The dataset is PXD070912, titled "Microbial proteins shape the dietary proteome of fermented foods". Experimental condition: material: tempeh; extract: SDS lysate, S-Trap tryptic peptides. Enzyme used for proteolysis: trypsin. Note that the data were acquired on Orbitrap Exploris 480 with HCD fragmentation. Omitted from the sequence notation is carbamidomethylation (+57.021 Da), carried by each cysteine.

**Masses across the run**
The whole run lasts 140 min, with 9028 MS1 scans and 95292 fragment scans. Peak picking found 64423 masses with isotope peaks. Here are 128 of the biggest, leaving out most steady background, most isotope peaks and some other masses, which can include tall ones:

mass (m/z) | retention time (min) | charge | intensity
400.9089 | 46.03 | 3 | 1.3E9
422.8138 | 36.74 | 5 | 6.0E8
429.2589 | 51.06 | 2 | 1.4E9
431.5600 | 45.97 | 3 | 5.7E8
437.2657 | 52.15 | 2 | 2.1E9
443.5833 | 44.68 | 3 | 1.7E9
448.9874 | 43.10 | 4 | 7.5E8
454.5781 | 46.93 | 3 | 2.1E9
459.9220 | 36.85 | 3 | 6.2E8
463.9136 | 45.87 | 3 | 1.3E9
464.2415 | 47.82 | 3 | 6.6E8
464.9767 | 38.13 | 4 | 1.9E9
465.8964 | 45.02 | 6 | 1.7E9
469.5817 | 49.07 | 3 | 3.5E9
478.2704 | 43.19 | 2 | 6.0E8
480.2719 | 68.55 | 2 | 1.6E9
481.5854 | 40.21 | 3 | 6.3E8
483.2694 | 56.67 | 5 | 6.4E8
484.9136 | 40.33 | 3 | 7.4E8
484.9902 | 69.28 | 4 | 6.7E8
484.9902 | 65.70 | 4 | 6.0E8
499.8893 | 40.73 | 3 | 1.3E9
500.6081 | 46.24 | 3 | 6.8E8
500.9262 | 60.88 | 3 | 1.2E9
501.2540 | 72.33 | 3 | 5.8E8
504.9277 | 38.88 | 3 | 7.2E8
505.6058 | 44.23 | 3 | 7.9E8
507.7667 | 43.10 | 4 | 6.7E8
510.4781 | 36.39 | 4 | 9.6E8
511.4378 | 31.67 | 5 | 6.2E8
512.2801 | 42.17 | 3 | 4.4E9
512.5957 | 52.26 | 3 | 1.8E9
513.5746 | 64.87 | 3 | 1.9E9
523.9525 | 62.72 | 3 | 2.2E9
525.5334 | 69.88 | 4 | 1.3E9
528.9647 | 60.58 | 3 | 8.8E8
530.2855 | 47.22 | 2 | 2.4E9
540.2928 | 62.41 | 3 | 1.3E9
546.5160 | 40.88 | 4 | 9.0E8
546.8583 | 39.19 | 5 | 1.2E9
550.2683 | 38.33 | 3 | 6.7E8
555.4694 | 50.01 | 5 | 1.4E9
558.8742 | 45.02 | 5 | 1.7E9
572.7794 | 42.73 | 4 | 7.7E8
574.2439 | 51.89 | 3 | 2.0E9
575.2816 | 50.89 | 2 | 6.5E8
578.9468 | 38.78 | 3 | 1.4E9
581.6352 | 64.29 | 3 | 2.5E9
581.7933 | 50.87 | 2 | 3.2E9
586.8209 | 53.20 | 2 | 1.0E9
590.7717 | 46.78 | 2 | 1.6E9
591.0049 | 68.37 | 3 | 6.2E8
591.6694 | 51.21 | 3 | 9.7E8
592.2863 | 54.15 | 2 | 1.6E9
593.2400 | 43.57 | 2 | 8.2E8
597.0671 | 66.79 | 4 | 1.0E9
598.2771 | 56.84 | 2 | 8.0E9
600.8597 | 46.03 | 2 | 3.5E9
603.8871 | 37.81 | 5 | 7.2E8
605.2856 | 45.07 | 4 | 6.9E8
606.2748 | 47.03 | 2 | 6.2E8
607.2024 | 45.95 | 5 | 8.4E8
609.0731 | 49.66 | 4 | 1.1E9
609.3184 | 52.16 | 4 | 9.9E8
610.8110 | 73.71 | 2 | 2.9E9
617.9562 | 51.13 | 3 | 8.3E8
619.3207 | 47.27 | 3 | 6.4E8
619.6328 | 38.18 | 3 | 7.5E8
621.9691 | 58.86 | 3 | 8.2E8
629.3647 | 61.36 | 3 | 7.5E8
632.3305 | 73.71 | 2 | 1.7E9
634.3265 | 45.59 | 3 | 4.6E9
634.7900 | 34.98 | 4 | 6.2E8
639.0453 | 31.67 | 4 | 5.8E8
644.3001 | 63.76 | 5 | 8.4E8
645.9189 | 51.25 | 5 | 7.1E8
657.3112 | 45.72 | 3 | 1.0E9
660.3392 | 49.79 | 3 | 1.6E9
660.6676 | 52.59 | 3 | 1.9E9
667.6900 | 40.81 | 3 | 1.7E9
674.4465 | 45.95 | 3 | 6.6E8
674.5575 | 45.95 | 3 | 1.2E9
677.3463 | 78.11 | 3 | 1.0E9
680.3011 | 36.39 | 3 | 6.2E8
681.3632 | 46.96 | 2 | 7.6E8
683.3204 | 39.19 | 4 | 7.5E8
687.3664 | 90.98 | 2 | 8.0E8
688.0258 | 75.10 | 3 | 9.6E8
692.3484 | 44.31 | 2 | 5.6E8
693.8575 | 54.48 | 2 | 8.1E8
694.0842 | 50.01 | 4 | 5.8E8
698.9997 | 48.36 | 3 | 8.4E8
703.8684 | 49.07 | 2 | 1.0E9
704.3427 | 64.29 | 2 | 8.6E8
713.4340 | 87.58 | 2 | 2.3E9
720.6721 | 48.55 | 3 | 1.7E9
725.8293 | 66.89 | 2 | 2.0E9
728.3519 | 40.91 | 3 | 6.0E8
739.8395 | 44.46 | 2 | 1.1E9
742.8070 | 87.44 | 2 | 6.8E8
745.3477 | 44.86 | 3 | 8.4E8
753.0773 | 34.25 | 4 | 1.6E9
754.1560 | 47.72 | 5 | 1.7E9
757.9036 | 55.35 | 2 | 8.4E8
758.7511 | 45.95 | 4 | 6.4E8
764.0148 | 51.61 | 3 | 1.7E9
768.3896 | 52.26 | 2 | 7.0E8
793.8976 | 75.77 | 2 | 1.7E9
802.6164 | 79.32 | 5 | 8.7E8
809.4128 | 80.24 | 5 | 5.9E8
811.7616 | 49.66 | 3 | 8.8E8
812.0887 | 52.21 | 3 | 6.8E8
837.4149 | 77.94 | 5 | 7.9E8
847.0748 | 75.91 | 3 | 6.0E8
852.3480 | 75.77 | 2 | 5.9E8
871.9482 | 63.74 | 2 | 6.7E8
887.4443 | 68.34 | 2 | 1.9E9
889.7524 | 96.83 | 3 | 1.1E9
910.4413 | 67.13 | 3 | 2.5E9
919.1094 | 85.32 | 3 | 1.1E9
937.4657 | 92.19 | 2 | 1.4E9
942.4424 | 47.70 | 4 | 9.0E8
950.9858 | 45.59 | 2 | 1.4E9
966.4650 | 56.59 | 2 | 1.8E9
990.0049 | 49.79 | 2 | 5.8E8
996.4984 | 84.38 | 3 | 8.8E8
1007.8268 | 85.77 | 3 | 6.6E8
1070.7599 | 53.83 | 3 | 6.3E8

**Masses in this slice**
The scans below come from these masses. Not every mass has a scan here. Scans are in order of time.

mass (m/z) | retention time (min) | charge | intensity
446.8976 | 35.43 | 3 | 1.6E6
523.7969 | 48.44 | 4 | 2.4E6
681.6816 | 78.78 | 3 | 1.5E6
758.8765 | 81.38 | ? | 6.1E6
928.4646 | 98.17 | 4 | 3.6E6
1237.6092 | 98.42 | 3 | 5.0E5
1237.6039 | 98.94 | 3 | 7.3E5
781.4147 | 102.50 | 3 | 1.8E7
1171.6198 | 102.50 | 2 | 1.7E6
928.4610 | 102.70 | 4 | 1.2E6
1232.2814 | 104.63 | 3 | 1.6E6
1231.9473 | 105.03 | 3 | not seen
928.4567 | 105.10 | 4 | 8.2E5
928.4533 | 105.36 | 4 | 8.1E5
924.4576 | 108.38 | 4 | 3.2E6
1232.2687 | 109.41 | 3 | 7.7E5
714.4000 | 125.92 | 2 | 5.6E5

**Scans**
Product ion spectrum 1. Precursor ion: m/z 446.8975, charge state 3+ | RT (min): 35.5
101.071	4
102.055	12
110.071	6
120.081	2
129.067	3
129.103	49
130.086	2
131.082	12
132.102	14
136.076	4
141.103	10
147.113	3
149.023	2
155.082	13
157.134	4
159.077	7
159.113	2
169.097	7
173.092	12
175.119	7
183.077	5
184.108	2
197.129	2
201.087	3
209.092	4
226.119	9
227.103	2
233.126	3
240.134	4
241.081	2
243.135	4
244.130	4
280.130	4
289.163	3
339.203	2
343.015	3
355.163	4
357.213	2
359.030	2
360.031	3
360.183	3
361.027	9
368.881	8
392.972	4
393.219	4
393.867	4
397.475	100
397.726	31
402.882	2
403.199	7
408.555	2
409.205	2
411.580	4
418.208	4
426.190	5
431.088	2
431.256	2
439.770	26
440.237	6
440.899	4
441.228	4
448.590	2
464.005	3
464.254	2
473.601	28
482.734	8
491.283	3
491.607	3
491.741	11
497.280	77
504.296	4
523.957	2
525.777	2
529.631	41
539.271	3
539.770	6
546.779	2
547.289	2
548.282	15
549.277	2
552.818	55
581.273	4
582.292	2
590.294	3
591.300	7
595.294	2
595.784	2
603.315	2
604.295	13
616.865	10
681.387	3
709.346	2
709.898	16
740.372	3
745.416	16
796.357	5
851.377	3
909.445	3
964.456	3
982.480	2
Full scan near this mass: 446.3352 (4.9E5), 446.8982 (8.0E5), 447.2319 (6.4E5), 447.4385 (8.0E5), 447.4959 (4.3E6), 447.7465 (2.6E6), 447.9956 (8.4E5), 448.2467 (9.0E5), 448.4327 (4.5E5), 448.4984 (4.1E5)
Candidates:
1. DKLGGQHRDAEL (strong, 85%)
What each peak is:
101.071  Q immonium
102.055  E immonium
110.071  H immonium
132.102  y1
226.119  b2-H2O
227.103  b2-NH3
243.135  y2-H2O
244.130  b2
339.203  b3-H2O
357.213  b3
408.555  y11+++
440.899  precursor-H2O+++
441.228  precursor-NH3+++
482.734  y9-H2O++
491.741  y9++
539.770  b10++
548.282  y10++
582.292  b6-NH3
595.294  b11-H2O++
595.784  b11-NH3++
603.315  y5
604.295  b11++
740.372  y6
964.456  y9-H2O
982.480  y9

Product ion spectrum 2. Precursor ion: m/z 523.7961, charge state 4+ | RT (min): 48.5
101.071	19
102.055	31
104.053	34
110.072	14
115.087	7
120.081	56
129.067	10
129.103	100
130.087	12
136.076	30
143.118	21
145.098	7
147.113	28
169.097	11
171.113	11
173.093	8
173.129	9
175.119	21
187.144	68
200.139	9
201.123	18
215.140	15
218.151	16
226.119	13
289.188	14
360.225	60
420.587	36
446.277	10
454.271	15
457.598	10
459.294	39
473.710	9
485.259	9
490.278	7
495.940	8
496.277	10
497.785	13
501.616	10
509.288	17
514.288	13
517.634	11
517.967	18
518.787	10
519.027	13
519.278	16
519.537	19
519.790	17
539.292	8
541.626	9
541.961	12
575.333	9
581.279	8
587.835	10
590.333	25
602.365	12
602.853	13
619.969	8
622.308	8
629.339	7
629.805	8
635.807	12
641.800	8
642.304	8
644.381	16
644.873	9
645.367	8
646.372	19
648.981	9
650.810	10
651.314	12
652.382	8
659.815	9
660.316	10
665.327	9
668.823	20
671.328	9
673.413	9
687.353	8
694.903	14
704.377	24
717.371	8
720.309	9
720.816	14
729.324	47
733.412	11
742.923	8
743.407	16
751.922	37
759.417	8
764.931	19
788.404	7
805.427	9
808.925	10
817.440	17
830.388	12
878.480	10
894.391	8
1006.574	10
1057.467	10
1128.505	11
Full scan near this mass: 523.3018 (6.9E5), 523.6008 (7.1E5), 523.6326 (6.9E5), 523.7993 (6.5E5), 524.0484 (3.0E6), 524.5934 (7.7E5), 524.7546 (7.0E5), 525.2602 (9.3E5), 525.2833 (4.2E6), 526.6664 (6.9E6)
Candidates:
1. TRKYTEVKPALTNMVAAAK (very strong, 99%)
What each peak is:
102.055  E immonium
104.053  M immonium
129.103  y1-H2O
130.087  y1-NH3
136.076  Y immonium
145.098  y3++
147.113  y1
200.139  y2-H2O
201.123  y2-NH3
218.151  y2
289.188  y3
360.225  y4
454.271  internal EVKP
459.294  y5
501.616  b13+++
519.537  precursor-NH3++++
519.790  precursor-NH3++++ M+1
587.835  b10++
590.333  y6
644.381  b11++
687.353  y7-NH3
694.903  b12++
704.377  y7
742.923  b13-H2O++
743.407  b13-NH3++
751.922  b13++
788.404  y8-NH3
805.427  y8
808.925  b14-NH3++
817.440  b14++
878.480  b7
1006.574  b8

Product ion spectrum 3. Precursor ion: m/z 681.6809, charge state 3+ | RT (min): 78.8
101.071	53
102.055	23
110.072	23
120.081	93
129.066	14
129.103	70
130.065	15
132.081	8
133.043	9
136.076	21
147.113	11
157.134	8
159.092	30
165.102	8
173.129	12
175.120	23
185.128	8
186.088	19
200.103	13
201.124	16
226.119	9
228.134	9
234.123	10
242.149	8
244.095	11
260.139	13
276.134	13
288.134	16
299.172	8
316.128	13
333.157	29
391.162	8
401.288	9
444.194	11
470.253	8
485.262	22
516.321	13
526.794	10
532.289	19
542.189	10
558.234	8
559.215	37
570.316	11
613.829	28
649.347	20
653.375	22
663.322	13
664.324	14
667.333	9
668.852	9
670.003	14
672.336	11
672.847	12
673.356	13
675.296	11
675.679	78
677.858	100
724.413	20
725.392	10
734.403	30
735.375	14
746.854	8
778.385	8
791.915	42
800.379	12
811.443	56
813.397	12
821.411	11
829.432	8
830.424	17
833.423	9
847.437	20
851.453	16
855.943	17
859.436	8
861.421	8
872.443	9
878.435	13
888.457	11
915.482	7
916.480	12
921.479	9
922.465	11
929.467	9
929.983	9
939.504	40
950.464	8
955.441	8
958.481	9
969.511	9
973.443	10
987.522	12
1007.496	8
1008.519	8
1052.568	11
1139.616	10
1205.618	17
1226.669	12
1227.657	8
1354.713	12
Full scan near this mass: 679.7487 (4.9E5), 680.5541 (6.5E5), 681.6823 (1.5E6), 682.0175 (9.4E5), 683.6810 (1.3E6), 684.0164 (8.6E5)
Candidates:
1. QGFQDIGASSLQSAHDLLR (very strong, 99%)
What each peak is:
101.071  a1
110.072  H immonium
120.081  F immonium
129.066  internal GA
173.129  internal SL-CO
175.120  y1
186.088  b2
201.124  internal SL
242.149  internal LQ
244.095  internal QD
276.134  internal FQ
316.128  b3-NH3
333.157  b3
391.162  internal FQD
401.288  y3
444.194  b4-NH3
470.253  y8++
516.321  y4
526.794  y9++
558.234  b5-H2O
559.215  b5-NH3
570.316  y10++
613.829  y11++
649.347  y12++
653.375  y5
668.852  y13-H2O++
675.679  precursor-H2O+++
677.858  y13++
724.413  y6
725.392  y14-H2O++
734.403  y14++
791.915  y15++
811.443  y7
847.437  y16-NH3++
855.943  y16++
939.504  y8
973.443  b10-H2O
1139.616  y10
1354.713  y13

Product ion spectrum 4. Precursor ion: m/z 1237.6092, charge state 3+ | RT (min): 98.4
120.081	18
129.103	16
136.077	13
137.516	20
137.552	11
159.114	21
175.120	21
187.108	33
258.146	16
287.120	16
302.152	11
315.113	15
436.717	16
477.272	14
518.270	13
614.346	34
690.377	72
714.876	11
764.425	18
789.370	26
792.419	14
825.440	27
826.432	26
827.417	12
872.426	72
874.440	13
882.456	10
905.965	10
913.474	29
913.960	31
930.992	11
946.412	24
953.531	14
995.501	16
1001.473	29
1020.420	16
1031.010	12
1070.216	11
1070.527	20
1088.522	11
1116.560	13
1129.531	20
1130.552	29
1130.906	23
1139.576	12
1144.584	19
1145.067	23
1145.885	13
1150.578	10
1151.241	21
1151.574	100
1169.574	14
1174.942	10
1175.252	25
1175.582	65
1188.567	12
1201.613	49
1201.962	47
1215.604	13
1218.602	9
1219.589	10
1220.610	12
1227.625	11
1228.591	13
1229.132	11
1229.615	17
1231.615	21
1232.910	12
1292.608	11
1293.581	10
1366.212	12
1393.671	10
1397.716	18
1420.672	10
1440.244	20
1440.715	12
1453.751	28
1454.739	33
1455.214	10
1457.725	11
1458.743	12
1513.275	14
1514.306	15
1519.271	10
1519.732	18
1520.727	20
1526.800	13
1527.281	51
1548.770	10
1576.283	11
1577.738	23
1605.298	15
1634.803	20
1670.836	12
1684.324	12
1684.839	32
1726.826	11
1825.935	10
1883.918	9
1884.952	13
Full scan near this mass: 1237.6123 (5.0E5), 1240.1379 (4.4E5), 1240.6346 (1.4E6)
Candidates:
1. SVAPFGLCFNSNKIN(+0.98)AYPSVDLVM(+15.99)DKPNGPVWR isolated at M+1 (weak, 55%)
2. SVAPFGLCFN(+0.98)SNKINAYPSVDLVM(+15.99)DKPNGPVWR isolated at M+1 (very weak, 10%)
What each peak is, taking the likeliest candidate:
120.081  F immonium
136.077  Y immonium
159.114  a2
175.120  y1
187.108  b2
258.146  b3
477.272  y8++
614.346  y5
825.440  y7
913.474  y16++
953.531  y8
1144.584  y20++
1151.574  y30+++
1175.252  y31+++
1175.582  y31+++ M+1
1215.604  y10
1231.615  precursor-NH3+++
1519.732  y26++
1548.770  b28++
1576.283  y27++
1726.826  y30++
1825.935  y16

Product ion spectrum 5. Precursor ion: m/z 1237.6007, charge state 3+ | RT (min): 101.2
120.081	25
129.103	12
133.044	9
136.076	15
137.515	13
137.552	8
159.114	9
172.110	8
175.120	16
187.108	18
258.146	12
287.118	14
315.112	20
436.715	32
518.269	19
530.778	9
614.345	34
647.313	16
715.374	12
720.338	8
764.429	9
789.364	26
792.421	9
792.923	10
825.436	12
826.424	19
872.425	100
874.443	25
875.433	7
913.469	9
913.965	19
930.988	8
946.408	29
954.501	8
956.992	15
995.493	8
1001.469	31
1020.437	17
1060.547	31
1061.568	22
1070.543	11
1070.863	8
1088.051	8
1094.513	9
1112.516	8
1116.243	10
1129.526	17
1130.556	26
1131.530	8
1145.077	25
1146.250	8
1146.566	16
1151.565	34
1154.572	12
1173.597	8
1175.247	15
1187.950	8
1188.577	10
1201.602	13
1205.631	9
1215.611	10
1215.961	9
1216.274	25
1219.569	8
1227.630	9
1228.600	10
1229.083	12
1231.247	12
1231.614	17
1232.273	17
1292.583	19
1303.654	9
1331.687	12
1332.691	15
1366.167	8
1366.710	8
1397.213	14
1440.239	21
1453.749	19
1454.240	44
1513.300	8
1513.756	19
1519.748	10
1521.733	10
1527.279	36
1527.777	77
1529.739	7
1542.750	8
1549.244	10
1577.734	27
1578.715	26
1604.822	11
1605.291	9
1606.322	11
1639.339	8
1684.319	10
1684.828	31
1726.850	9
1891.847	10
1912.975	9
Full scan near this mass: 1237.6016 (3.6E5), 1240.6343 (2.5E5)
Candidates:
1. SVAPFGLCFNSNKINAYPSVDLVM(+15.99)DKPN(+0.98)GPVWR isolated at M+1 (very weak, 30%)
2. SVAPFGLCFN(+0.98)SNKINAYPSVDLVM(+15.99)DKPN(+0.98)GPVWR (very weak, 20%)
3. SVAPFGLCFNSNKIN(+0.98)AYPSVDLVM(+15.99)DKPN(+0.98)GPVWR (very weak, 10%)
4. SVAPFGLCFNSN(+0.98)KINAYPSVDLVM(+15.99)DKPN(+0.98)GPVWR (very weak, 10%)
What each peak is, taking the likeliest candidate:
120.081  F immonium
133.044  C(cam) immonium
136.076  Y immonium
159.114  a2
175.120  y1
187.108  b2
258.146  b3
614.345  y5
826.424  y7
913.965  y16++
995.493  y17++
1151.565  y30+++
1175.247  y31+++
1231.614  precursor-NH3+++
1519.748  y26++
1726.850  y30++

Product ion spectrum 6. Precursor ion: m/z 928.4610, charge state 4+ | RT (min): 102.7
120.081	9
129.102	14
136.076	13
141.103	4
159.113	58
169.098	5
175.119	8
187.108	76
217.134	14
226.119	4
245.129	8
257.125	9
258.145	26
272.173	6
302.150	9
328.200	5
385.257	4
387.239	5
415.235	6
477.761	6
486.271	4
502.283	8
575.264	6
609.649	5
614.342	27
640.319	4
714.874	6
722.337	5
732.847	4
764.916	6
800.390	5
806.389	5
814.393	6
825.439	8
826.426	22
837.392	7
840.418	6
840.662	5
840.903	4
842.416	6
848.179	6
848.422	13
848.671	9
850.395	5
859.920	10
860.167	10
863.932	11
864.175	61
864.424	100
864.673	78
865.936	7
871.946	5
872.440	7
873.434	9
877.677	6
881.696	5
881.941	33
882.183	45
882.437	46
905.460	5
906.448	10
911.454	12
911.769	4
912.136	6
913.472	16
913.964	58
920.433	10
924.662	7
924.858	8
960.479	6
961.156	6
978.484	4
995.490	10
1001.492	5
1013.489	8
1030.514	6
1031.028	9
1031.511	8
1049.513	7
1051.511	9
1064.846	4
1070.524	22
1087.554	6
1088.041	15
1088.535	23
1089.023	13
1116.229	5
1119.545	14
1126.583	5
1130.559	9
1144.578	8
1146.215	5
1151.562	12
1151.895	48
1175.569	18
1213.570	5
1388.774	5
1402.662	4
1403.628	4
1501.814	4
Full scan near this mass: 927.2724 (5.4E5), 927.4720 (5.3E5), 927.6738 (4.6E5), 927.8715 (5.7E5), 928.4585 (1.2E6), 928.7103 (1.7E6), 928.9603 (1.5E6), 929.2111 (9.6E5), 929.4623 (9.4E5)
Candidates:
1. SVAPFGLCFNSNKINAYPSVDLVM(+15.99)DKPN(+0.98)GPVWR isolated at M+1 (moderate, 70%)
2. SVAPFGLCFNSN(+0.98)KINAYPSVDLVM(+15.99)DKPN(+0.98)GPVWR (very weak, 10%)
3. SVAPFGLCFN(+0.98)SNKINAYPSVDLVM(+15.99)DKPN(+0.98)GPVWR (very weak, 10%)
What each peak is, taking the likeliest candidate:
120.081  F immonium
136.076  Y immonium
159.113  a2
169.098  b2-H2O
175.119  y1
187.108  b2
258.145  b3
302.150  internal PFG
415.235  internal VAPF
477.761  y8++
575.264  internal PFGLC
609.649  y16+++
614.342  y5
714.874  y12++
722.337  internal PFGLCF
814.393  b8-H2O
826.426  y7
905.460  y16-NH3++
906.448  y32++++
913.964  y16++
995.490  y17++
1013.489  y26+++
1031.028  y18++
1088.041  y19++
1088.535  y19++ M+1
1144.578  y20++
1151.562  y30+++
1151.895  y30+++ M+1

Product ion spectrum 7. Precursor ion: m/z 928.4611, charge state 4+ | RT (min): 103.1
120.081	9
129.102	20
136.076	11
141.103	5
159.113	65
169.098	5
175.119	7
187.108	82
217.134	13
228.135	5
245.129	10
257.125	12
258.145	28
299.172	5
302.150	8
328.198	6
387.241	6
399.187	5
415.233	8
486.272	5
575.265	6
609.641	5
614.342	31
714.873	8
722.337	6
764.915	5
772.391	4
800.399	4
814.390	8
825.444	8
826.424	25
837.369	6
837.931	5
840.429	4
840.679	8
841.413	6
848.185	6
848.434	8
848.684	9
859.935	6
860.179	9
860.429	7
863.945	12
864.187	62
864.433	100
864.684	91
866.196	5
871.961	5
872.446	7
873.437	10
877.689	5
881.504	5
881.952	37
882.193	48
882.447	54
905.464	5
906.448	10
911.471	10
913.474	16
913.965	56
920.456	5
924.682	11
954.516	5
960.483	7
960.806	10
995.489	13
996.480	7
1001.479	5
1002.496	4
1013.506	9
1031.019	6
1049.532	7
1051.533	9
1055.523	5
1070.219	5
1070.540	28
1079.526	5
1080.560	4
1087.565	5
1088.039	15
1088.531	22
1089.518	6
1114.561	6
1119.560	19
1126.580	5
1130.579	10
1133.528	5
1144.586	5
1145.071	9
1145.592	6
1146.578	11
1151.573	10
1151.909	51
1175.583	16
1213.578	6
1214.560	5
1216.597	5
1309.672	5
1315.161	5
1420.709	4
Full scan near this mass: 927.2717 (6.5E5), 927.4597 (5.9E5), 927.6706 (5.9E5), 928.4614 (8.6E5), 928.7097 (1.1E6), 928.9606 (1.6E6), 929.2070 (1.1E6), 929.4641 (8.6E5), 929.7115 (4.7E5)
Candidates:
1. SVAPFGLCFNSNKINAYPSVDLVM(+15.99)DKPN(+0.98)GPVWR isolated at M+1 (weak, 45%)
2. SVAPFGLCFNSNKIN(+0.98)AYPSVDLVM(+15.99)DKPN(+0.98)GPVWR (very weak, 25%)
3. SVAPFGLCFNSN(+0.98)KINAYPSVDLVM(+15.99)DKPN(+0.98)GPVWR (very weak, 10%)
4. SVAPFGLCFN(+0.98)SNKINAYPSVDLVM(+15.99)DKPN(+0.98)GPVWR (very weak, 5%)
What each peak is, taking the likeliest candidate:
120.081  F immonium
136.076  Y immonium
159.113  a2
169.098  b2-H2O
175.119  y1
187.108  b2
258.145  b3
299.172  internal INA
302.150  internal PFG
399.187  internal PSVD
575.265  internal PFGLC
609.641  y16+++
614.342  y5
714.873  y12++
722.337  internal PFGLCF
772.391  y13++
814.390  b8-H2O
826.424  y7
905.464  y16-NH3++
913.965  y16++
954.516  y8
995.489  y17++
1013.506  y26+++
1031.019  y18++
1051.533  y9-H2O
1079.526  y19-NH3++
1088.039  y19++
1144.586  y20++
1151.573  y30+++
1151.909  y30+++ M+1
1216.597  y10

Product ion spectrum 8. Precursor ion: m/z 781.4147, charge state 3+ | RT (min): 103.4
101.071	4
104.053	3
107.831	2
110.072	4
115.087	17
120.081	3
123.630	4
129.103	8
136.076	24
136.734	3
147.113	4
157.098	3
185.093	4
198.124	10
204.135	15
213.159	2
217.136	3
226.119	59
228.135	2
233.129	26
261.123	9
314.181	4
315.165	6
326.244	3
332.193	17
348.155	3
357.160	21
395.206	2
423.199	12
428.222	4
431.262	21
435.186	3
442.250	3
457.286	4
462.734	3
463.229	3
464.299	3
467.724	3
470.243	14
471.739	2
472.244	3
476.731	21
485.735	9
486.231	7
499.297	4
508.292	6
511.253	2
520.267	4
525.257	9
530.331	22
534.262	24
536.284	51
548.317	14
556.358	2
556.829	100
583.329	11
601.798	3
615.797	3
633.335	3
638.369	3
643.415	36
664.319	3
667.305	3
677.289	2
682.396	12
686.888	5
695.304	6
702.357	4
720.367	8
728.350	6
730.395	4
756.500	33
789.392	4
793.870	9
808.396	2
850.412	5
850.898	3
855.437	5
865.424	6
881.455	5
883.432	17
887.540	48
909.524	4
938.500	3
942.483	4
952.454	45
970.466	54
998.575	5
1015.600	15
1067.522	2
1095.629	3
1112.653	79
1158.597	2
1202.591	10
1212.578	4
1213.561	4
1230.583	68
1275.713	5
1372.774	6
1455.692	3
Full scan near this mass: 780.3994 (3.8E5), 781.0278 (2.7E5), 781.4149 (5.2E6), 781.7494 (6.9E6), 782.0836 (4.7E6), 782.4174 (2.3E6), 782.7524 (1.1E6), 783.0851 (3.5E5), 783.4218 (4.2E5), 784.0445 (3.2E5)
Candidates:
1. NGLHLPSYSPYPQMIIVVQGK isolated at M+1 (strong, 90%)
What each peak is:
101.071  Q immonium
104.053  M immonium
110.072  H immonium
129.103  y1-H2O
136.076  Y immonium
147.113  y1
157.098  internal PS-CO
185.093  internal PS
198.124  internal PQ-CO
204.135  y2
213.159  internal IV
226.119  internal PQ
228.135  internal VQ
233.129  internal PY-CO
261.123  internal PY
314.181  y3-H2O
315.165  y3-NH3
326.244  internal IIV
332.193  y3
348.155  internal PSY
357.160  internal PQM
431.262  y4
435.186  internal PSYS
457.286  internal MIIV
470.243  internal PQMI
476.731  b9-NH3++
525.257  b10-NH3++
530.331  y5
548.317  y10-NH3++
556.829  y10++
583.329  internal PQMII
643.415  y6
682.396  internal PQMIIV
686.888  y12++
695.304  internal PSYSPY
702.357  b7-NH3
756.500  y7
865.424  b8-NH3
887.540  y8
952.454  b9-NH3
998.575  y9-NH3
1015.600  y9
1095.629  y10-NH3
1112.653  y10
1212.578  b11-NH3
1275.713  y11
1372.774  y12

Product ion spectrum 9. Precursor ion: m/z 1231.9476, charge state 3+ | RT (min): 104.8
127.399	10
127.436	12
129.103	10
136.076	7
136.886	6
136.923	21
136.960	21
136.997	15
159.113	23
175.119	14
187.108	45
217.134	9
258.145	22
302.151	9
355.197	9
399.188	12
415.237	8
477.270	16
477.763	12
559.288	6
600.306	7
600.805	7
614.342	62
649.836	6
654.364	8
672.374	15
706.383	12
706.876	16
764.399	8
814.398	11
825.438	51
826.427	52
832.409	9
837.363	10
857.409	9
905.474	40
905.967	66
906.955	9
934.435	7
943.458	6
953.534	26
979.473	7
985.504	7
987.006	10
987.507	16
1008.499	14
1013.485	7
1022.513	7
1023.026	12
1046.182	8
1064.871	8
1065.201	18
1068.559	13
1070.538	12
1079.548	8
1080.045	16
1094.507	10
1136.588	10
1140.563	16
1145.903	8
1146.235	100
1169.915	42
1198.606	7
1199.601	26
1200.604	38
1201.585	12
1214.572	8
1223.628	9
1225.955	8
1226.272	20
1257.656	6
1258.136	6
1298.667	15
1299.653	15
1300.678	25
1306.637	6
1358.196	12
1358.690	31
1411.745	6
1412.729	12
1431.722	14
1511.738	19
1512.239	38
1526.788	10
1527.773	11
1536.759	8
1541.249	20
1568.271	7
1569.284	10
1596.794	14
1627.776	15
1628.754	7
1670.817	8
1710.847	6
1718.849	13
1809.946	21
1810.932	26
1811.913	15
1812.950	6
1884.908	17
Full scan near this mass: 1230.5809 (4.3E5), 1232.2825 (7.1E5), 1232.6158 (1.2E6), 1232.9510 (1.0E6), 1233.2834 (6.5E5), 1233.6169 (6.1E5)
Candidates:
1. SVAPFGLCFN(+0.98)SNKINAYPSVDLVMDKPNGPVWR (strong, 85%)
2. SVAPFGLCFNSN(+0.98)KINAYPSVDLVMDKPNGPVWR (very weak, 5%)
The doubt is over which residue is modified.
What each peak is, taking the likeliest candidate:
136.076  Y immonium
159.113  a2
175.119  y1
187.108  b2
258.145  b3
302.151  internal PFG
355.197  b4
399.188  internal PSVD
415.237  internal VAPF
477.270  y8++
559.288  b6
600.306  y10++
600.805  y10++ M+1
614.342  y5
649.836  y11++
654.364  b7-H2O
672.374  b7
706.383  y12++
814.398  b8-H2O
825.438  y7
832.409  b8
905.474  y16++
934.435  b17-NH3++
953.534  y8
979.473  b9
987.006  y17++
987.507  y17++ M+1
1022.513  y18++
1068.559  y9
1070.538  y19-H2O++
1079.548  y19++
1080.045  y19++ M+1
1094.507  b10
1146.235  y30+++
1169.915  y31+++
1198.606  b22++
1199.601  y10
1200.604  y10 M+1
1225.955  precursor-H2O+++
1226.272  precursor-NH3+++
1298.667  y11
1300.678  y23++
1358.196  y24++
1358.690  y24++ M+1
1411.745  y12
1431.722  y25++
1511.738  y26++
1512.239  y26++ M+1
1526.788  y13
1536.759  b14
1568.271  y27++
1569.284  b29++
1596.794  y28++
1718.849  y30++
1809.946  y16
1884.908  b17

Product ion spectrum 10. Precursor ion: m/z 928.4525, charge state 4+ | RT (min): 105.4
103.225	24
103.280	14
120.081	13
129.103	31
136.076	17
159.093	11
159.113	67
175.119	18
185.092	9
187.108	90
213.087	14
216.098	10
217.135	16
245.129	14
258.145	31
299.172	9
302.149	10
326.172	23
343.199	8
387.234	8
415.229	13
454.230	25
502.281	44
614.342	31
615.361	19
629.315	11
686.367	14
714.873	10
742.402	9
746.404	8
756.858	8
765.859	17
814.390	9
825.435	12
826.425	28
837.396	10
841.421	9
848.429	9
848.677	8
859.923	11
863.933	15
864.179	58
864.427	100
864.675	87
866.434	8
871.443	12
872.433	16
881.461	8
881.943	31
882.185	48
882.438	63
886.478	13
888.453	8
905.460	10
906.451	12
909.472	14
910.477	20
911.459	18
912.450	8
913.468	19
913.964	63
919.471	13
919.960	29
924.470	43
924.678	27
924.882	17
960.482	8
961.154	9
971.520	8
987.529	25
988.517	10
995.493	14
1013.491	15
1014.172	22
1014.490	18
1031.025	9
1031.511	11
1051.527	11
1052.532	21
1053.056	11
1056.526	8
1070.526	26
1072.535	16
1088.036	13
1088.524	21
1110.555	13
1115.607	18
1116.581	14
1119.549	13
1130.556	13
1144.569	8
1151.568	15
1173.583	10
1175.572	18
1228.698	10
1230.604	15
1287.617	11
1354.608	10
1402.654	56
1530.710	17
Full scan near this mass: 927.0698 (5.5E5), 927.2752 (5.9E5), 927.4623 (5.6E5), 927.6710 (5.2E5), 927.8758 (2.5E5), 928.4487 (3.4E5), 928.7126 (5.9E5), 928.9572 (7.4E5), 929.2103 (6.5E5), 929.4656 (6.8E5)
Candidates:
1. SVAPFGLCFN(+0.98)SNKINAYPSVDLVM(+15.99)DKPN(+0.98)GPVWR (very weak, 35%)
2. SVAPFGLCFNSN(+0.98)KINAYPSVDLVM(+15.99)DKPN(+0.98)GPVWR (very weak, 35%)
3. SVAPFGLCFNSNKINAYPSVDLVM(+15.99)DKPN(+0.98)GPVWR isolated at M+1 (very weak, 10%)
4. SVAPFGLCFNSNKIN(+0.98)AYPSVDLVM(+15.99)DKPN(+0.98)GPVWR (very weak, 10%)
What each peak is, taking the likeliest candidate:
120.081  F immonium
136.076  Y immonium
159.093  W immonium
159.113  a2
175.119  y1
187.108  b2
258.145  b3
299.172  internal INA
302.149  internal PFG
614.342  y5
714.873  y12++
814.390  b8-H2O
826.425  y7
864.179  y30++++
864.427  y30++++ M+1
864.675  y30++++ M+2
905.460  y16-NH3++
911.459  y24+++
913.964  y16++
960.482  y25+++
995.493  y17++
1031.025  y18++
1051.527  y27+++
1052.532  y9-NH3
1070.526  y28+++
1088.036  y19++
1119.549  y29+++
1144.569  y20++
1175.572  y31+++

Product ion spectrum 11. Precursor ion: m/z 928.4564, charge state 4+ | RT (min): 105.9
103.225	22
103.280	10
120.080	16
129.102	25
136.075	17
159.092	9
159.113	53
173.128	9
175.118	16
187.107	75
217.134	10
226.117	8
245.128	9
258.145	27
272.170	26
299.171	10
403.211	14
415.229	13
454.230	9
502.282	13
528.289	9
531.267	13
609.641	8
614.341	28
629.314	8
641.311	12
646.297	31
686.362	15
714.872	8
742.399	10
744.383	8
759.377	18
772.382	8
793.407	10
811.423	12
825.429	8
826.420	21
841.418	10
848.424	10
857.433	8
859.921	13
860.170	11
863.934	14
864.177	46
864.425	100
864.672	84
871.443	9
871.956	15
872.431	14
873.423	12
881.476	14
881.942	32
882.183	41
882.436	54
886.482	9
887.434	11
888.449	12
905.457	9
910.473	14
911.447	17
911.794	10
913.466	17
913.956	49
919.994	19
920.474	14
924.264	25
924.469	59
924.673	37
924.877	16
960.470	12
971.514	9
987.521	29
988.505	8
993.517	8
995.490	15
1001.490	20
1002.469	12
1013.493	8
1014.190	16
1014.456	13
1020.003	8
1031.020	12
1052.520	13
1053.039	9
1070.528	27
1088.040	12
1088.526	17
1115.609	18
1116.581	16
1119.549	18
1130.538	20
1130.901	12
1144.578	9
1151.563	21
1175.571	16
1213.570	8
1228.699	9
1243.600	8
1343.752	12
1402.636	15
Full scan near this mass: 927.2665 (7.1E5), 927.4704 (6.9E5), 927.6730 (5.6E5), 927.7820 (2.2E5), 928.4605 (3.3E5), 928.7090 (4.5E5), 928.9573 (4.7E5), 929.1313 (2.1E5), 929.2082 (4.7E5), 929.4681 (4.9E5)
Candidates:
1. SVAPFGLCFN(+0.98)SNKINAYPSVDLVM(+15.99)DKPN(+0.98)GPVWR (very weak, 35%)
2. SVAPFGLCFNSN(+0.98)KINAYPSVDLVM(+15.99)DKPN(+0.98)GPVWR (very weak, 30%)
3. SVAPFGLCFNSNKIN(+0.98)AYPSVDLVM(+15.99)DKPN(+0.98)GPVWR (very weak, 15%)
4. SVAPFGLCFNSNKINAYPSVDLVM(+15.99)DKPN(+0.98)GPVWR isolated at M+1 (very weak, 10%)
What each peak is, taking the likeliest candidate:
120.080  F immonium
136.075  Y immonium
159.092  W immonium
159.113  a2
175.118  y1
187.107  b2
258.145  b3
299.171  internal INA
609.641  y16+++
614.341  y5
714.872  y12++
772.382  y13++
826.420  y7
905.457  y16-NH3++
911.447  y24+++
913.956  y16++
960.470  y25+++
995.490  y17++
1031.020  y18++
1052.520  y9-NH3
1070.528  y28+++
1088.040  y19++
1119.549  y29+++
1144.578  y20++
1175.571  y31+++

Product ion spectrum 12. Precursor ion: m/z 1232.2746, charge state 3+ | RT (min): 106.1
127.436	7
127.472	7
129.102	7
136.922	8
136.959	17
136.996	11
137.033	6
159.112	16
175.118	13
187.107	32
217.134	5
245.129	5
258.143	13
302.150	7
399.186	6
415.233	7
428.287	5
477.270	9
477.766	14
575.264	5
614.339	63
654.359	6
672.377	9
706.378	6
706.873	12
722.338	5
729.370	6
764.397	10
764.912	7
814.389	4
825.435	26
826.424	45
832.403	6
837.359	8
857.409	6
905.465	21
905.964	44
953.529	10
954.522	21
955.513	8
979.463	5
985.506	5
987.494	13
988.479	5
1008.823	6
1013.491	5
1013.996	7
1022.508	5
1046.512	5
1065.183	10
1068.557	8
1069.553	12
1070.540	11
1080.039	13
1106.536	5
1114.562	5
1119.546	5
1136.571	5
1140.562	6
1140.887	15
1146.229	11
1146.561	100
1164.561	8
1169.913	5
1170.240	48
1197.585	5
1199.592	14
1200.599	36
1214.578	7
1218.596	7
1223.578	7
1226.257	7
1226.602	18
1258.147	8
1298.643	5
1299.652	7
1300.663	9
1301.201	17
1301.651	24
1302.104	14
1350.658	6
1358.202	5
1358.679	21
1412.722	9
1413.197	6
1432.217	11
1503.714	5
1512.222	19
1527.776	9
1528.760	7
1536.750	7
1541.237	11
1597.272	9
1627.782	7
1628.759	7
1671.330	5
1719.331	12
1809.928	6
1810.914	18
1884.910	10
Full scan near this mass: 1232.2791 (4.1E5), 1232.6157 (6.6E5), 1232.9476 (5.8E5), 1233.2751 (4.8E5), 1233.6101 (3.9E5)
Compared with scan 9, this peptide measures about 0.98 Da heavier. Shared peaks include scan 9's b3, b7, b8, b9, b14, b17, y1 and y5. Moved by the same mass, divided by the ion's charge: that scan's y7 to 826.424, y8 to 954.522, y8++ to 477.766, y9 to 1069.553, y10 to 1200.599.
Candidates:
1. SVAPFGLCFNSN(+0.98)KINAYPSVDLVMDKPN(+0.98)GPVWR (strong, 95%)
What each peak is:
159.112  a2
175.118  y1
187.107  b2
217.134  internal PF-CO
245.129  internal PF
258.143  b3
302.150  internal PFG
399.186  internal PSVD
415.233  internal VAPF
477.766  y8++
575.264  internal PFGLC
614.339  y5
654.359  b7-H2O
672.377  b7
706.873  y12++
722.338  internal PFGLCF
729.370  y6
764.397  y13++
814.389  b8-H2O
826.424  y7
832.403  b8
905.964  y16++
954.522  y8
979.463  b9
987.494  y17++
1013.996  y18-H2O++
1069.553  y9
1080.039  y19++
1136.571  y20++
1146.561  y30+++
1170.240  y31+++
1200.599  y10
1226.257  precursor-H2O+++
1226.602  precursor-NH3+++
1258.147  y22++
1299.652  y11
1300.663  y11 M+1
1301.651  y23++
1358.679  y24++
1412.722  y12
1432.217  y25++
1503.714  y26-NH3++
1512.222  y26++
1527.776  y13
1536.750  b14
1541.237  b28++
1597.272  y28++
1719.331  y30++
1810.914  y16
1884.910  b17

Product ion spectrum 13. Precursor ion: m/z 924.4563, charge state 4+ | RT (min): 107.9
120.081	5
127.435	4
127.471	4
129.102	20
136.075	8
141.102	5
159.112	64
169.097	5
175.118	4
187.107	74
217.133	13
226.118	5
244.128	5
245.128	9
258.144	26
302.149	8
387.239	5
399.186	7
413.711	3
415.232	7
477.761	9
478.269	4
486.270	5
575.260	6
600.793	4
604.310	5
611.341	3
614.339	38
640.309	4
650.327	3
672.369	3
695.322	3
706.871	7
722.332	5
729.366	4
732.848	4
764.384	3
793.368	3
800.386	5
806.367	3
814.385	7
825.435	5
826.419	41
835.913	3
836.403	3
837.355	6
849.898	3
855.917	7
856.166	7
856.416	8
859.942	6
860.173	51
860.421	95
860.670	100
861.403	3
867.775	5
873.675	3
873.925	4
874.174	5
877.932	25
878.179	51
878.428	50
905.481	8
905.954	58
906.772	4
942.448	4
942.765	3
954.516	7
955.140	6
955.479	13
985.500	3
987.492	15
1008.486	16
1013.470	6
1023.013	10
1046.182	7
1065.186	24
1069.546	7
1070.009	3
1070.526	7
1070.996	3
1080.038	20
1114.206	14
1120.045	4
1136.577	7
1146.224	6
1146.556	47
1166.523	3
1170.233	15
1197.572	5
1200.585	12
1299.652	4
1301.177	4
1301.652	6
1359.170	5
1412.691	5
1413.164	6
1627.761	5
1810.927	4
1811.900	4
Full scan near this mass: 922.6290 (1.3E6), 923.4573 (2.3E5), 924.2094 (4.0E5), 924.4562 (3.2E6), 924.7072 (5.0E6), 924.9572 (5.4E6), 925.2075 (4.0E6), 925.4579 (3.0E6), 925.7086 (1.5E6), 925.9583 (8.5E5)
Same neutral mass as scan 12, in a different charge state, but 2 min later. Recurring here: scan 12's y16, y16++, y17++, y19++, y20++, y23++, y30+++ and y31+++.
Candidates:
1. SVAPFGLCFNSN(+0.98)KINAYPSVDLVMDKPN(+0.98)GPVWR (moderate, 75%)
2. SVAPFGLCFN(+0.98)SNKINAYPSVDLVMDKPN(+0.98)GPVWR (very weak, 15%)
The doubt is over which residue is modified.
What each peak is, taking the likeliest candidate:
120.081  F immonium
136.075  Y immonium
159.112  a2
169.097  b2-H2O
175.118  y1
187.107  b2
217.133  internal PF-CO
244.128  internal N(+0.98)K
245.128  internal PF
258.144  b3
302.149  internal PFG
399.186  internal PSVD
413.711  y7++
415.232  internal VAPF
477.761  y8++
575.260  internal PFGLC
600.793  y10++
604.310  y16+++
611.341  internal PSVDLV
614.339  y5
650.327  y11++
672.369  b7
706.871  y12++
722.332  internal PFGLCF
729.366  y6
764.384  y13++
814.385  b8-H2O
826.419  y7
860.173  y30++++
860.421  y30++++ M+1
860.670  y30++++ M+2
877.932  y31++++
878.179  y31++++ M+1
878.428  y31++++ M+2
905.954  y16++
954.516  y8
955.140  y25+++
955.479  y25+++ M+1
987.492  y17++
1008.486  y26+++
1023.013  y18++
1046.182  y27+++
1065.186  y28+++
1069.546  y9
1080.038  y19++
1114.206  y29+++
1136.577  y20++
1146.556  y30+++
1170.233  y31+++
1200.585  y10
1299.652  y11
1301.652  y23++
1810.927  y16

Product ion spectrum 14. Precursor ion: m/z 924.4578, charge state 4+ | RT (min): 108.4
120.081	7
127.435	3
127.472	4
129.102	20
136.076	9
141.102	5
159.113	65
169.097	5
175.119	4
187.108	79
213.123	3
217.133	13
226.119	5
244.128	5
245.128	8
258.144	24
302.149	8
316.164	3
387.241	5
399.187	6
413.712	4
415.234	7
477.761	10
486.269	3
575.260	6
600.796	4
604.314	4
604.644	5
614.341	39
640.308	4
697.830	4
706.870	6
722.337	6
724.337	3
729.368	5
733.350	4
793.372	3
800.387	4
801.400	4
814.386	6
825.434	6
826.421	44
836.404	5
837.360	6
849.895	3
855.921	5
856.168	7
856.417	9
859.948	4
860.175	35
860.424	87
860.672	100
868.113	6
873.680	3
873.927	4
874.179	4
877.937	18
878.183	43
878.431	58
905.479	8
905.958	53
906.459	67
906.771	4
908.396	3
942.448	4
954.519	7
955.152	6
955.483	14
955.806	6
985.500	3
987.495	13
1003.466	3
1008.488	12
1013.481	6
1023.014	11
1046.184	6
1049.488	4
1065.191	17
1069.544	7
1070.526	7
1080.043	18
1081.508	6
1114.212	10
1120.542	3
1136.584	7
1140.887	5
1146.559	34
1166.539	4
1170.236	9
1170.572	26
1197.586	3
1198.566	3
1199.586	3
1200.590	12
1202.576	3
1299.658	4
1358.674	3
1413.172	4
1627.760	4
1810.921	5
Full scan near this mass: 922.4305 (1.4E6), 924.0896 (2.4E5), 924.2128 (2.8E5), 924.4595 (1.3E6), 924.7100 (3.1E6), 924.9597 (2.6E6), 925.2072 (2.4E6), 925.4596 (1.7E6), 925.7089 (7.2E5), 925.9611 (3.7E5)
Candidates:
1. SVAPFGLCFN(+0.98)SNKINAYPSVDLVMDKPN(+0.98)GPVWR (weak, 50%)
2. SVAPFGLCFNSN(+0.98)KINAYPSVDLVMDKPN(+0.98)GPVWR (weak, 45%)
The doubt is over which residue is modified.
What each peak is, taking the likeliest candidate:
120.081  F immonium
136.076  Y immonium
159.113  a2
169.097  b2-H2O
175.119  y1
187.108  b2
217.133  internal PF-CO
244.128  internal DK
245.128  internal PF
258.144  b3
302.149  internal PFG
316.164  internal APF
399.187  internal PSVD
413.712  y7++
415.234  internal VAPF
477.761  y8++
600.796  y10++
604.314  y16+++
604.644  y16+++ M+1
614.341  y5
706.870  y12++
722.337  internal PFGLCF
729.368  y6
814.386  b8-H2O
826.421  y7
860.175  y30++++
860.424  y30++++ M+1
860.672  y30++++ M+2
877.937  y31++++
878.183  y31++++ M+1
878.431  y31++++ M+2
905.958  y16++
906.459  y16++ M+1
954.519  y8
955.152  y25+++
955.483  y25+++ M+1
987.495  y17++
1008.488  y26+++
1023.014  y18++
1046.184  y27+++
1065.191  y28+++
1069.544  y9
1080.043  y19++
1114.212  y29+++
1136.584  y20++
1146.559  y30+++
1170.236  y31+++
1170.572  y31+++ M+1
1200.590  y10
1299.658  y11
1358.674  y24++
1810.921  y16

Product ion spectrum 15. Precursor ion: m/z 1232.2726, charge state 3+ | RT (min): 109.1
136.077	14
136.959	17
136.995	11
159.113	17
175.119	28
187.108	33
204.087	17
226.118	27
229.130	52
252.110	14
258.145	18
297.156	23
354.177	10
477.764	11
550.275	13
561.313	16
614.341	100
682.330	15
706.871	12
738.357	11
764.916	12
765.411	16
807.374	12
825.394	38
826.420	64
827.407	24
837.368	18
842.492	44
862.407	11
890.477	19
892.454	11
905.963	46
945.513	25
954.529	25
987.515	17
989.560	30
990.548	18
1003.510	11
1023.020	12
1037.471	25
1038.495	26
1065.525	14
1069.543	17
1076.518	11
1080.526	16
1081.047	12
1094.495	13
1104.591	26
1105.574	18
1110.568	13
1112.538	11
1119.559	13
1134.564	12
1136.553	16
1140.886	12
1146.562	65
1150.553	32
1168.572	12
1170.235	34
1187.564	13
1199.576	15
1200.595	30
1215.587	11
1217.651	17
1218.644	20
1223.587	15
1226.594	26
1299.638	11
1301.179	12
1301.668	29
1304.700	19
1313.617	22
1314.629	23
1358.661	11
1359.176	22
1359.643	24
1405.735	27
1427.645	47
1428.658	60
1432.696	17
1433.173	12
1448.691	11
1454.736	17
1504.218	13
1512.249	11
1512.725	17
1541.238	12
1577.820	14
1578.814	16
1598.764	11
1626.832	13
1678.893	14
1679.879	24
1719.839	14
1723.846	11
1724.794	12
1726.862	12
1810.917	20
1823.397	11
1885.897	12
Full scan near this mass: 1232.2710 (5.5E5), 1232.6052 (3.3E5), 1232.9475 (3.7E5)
The same precursor as scan 12, but 3 min later. A modification may sit on another residue here, which would move the fragments between the two sites. Shared peaks include that scan's y9, y10, y12++, y16, y16++, y24++, y30+++ and y31+++.
Candidates:
1. SVAPFGLCFNSNKIN(+0.98)AYPSVDLVMDKPN(+0.98)GPVWR (moderate, 75%)
2. SVAPFGLCFN(+0.98)SNKINAYPSVDLVMDKPN(+0.98)GPVWR (very weak, 15%)
The doubt is over which residue is modified.
What each peak is, taking the likeliest candidate:
136.077  Y immonium
159.113  a2
175.119  y1
187.108  b2
258.145  b3
477.764  y8++
614.341  y5
706.871  y12++
826.420  y7
905.963  y16++
1023.020  y18++
1069.543  y9
1080.526  y19++
1146.562  y30+++
1170.235  y31+++
1200.595  y10
1226.594  precursor-NH3+++
1358.661  y24++
1541.238  b28++
1626.832  y14
1810.917  y16

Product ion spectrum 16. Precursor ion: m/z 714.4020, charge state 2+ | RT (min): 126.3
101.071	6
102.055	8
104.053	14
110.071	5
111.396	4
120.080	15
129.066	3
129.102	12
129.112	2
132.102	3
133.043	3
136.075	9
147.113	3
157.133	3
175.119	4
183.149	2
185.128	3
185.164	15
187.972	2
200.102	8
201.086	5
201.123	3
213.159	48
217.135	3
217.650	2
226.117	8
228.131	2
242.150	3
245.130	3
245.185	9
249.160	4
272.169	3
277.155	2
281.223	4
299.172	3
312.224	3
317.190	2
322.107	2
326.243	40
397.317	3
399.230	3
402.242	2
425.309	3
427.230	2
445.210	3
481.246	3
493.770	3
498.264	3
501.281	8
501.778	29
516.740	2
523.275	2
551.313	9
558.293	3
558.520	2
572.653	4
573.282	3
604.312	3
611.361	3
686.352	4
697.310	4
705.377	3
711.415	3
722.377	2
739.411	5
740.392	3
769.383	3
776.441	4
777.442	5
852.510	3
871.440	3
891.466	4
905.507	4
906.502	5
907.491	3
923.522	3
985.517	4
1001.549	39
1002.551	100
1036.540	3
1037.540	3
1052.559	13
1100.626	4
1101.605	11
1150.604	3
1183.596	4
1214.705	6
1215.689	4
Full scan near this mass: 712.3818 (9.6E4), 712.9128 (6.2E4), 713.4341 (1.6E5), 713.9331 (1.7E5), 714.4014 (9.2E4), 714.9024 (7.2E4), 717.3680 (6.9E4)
Candidates:
1. GAALNAIQIAEMLL (very strong, 99%)
What each peak is:
101.071  a2
102.055  E immonium
104.053  M immonium
129.066  b2
132.102  y1
200.102  b3
245.185  y2
399.230  a5
427.230  b5
481.246  b6-NH3
498.264  b6
558.293  y5-H2O
611.361  b7
711.415  a8
722.377  b8-NH3
739.411  b8
852.510  b9
905.507  b10-H2O
906.502  b10-NH3
923.522  b10
1052.559  b11
1183.596  b12
Probably co-isolated: VLIVPQNFVVAAR, 2+, precursor 713.43. Ions: y1 175.119, b2 213.159, y3 317.190, b3 326.243, b4 425.309, y7 776.441, y9 1001.549

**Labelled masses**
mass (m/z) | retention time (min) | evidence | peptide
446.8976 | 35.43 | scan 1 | DKLGGQHRDAEL
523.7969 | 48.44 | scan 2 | TRKYTEVKPALTNMVAAAK
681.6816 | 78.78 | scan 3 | QGFQDIGASSLQSAHDLLR
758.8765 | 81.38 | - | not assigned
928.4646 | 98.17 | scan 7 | SVAPFGLCFNSNKINAYPSVDLVM(+15.99)DKPN(+0.98)GPVWR isolated at M+1 (modification uncertain)
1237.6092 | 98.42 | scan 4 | SVAPFGLCFNSNKIN(+0.98)AYPSVDLVM(+15.99)DKPNGPVWR isolated at M+1 (uncertain)
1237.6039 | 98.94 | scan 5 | SVAPFGLCFNSNKINAYPSVDLVM(+15.99)DKPN(+0.98)GPVWR isolated at M+1 (only a guess)
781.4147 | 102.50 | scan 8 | NGLHLPSYSPYPQMIIVVQGK isolated at M+1
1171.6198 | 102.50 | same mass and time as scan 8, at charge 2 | NGLHLPSYSPYPQMIIVVQGK isolated at M+1
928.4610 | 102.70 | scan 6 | SVAPFGLCFNSNKINAYPSVDLVM(+15.99)DKPN(+0.98)GPVWR isolated at M+1 (modification uncertain)
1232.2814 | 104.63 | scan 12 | SVAPFGLCFNSN(+0.98)KINAYPSVDLVMDKPN(+0.98)GPVWR
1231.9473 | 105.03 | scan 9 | SVAPFGLCFN(+0.98)SNKINAYPSVDLVMDKPNGPVWR (site uncertain)
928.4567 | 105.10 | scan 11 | SVAPFGLCFN(+0.98)SNKINAYPSVDLVM(+15.99)DKPN(+0.98)GPVWR (modification uncertain)
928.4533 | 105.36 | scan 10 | SVAPFGLCFN(+0.98)SNKINAYPSVDLVM(+15.99)DKPN(+0.98)GPVWR (modification uncertain)
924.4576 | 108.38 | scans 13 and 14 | SVAPFGLCFNSN(+0.98)KINAYPSVDLVMDKPN(+0.98)GPVWR (site uncertain)
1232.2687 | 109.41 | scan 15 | SVAPFGLCFNSNKIN(+0.98)AYPSVDLVMDKPN(+0.98)GPVWR (site uncertain)
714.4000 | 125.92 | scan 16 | GAALNAIQIAEMLL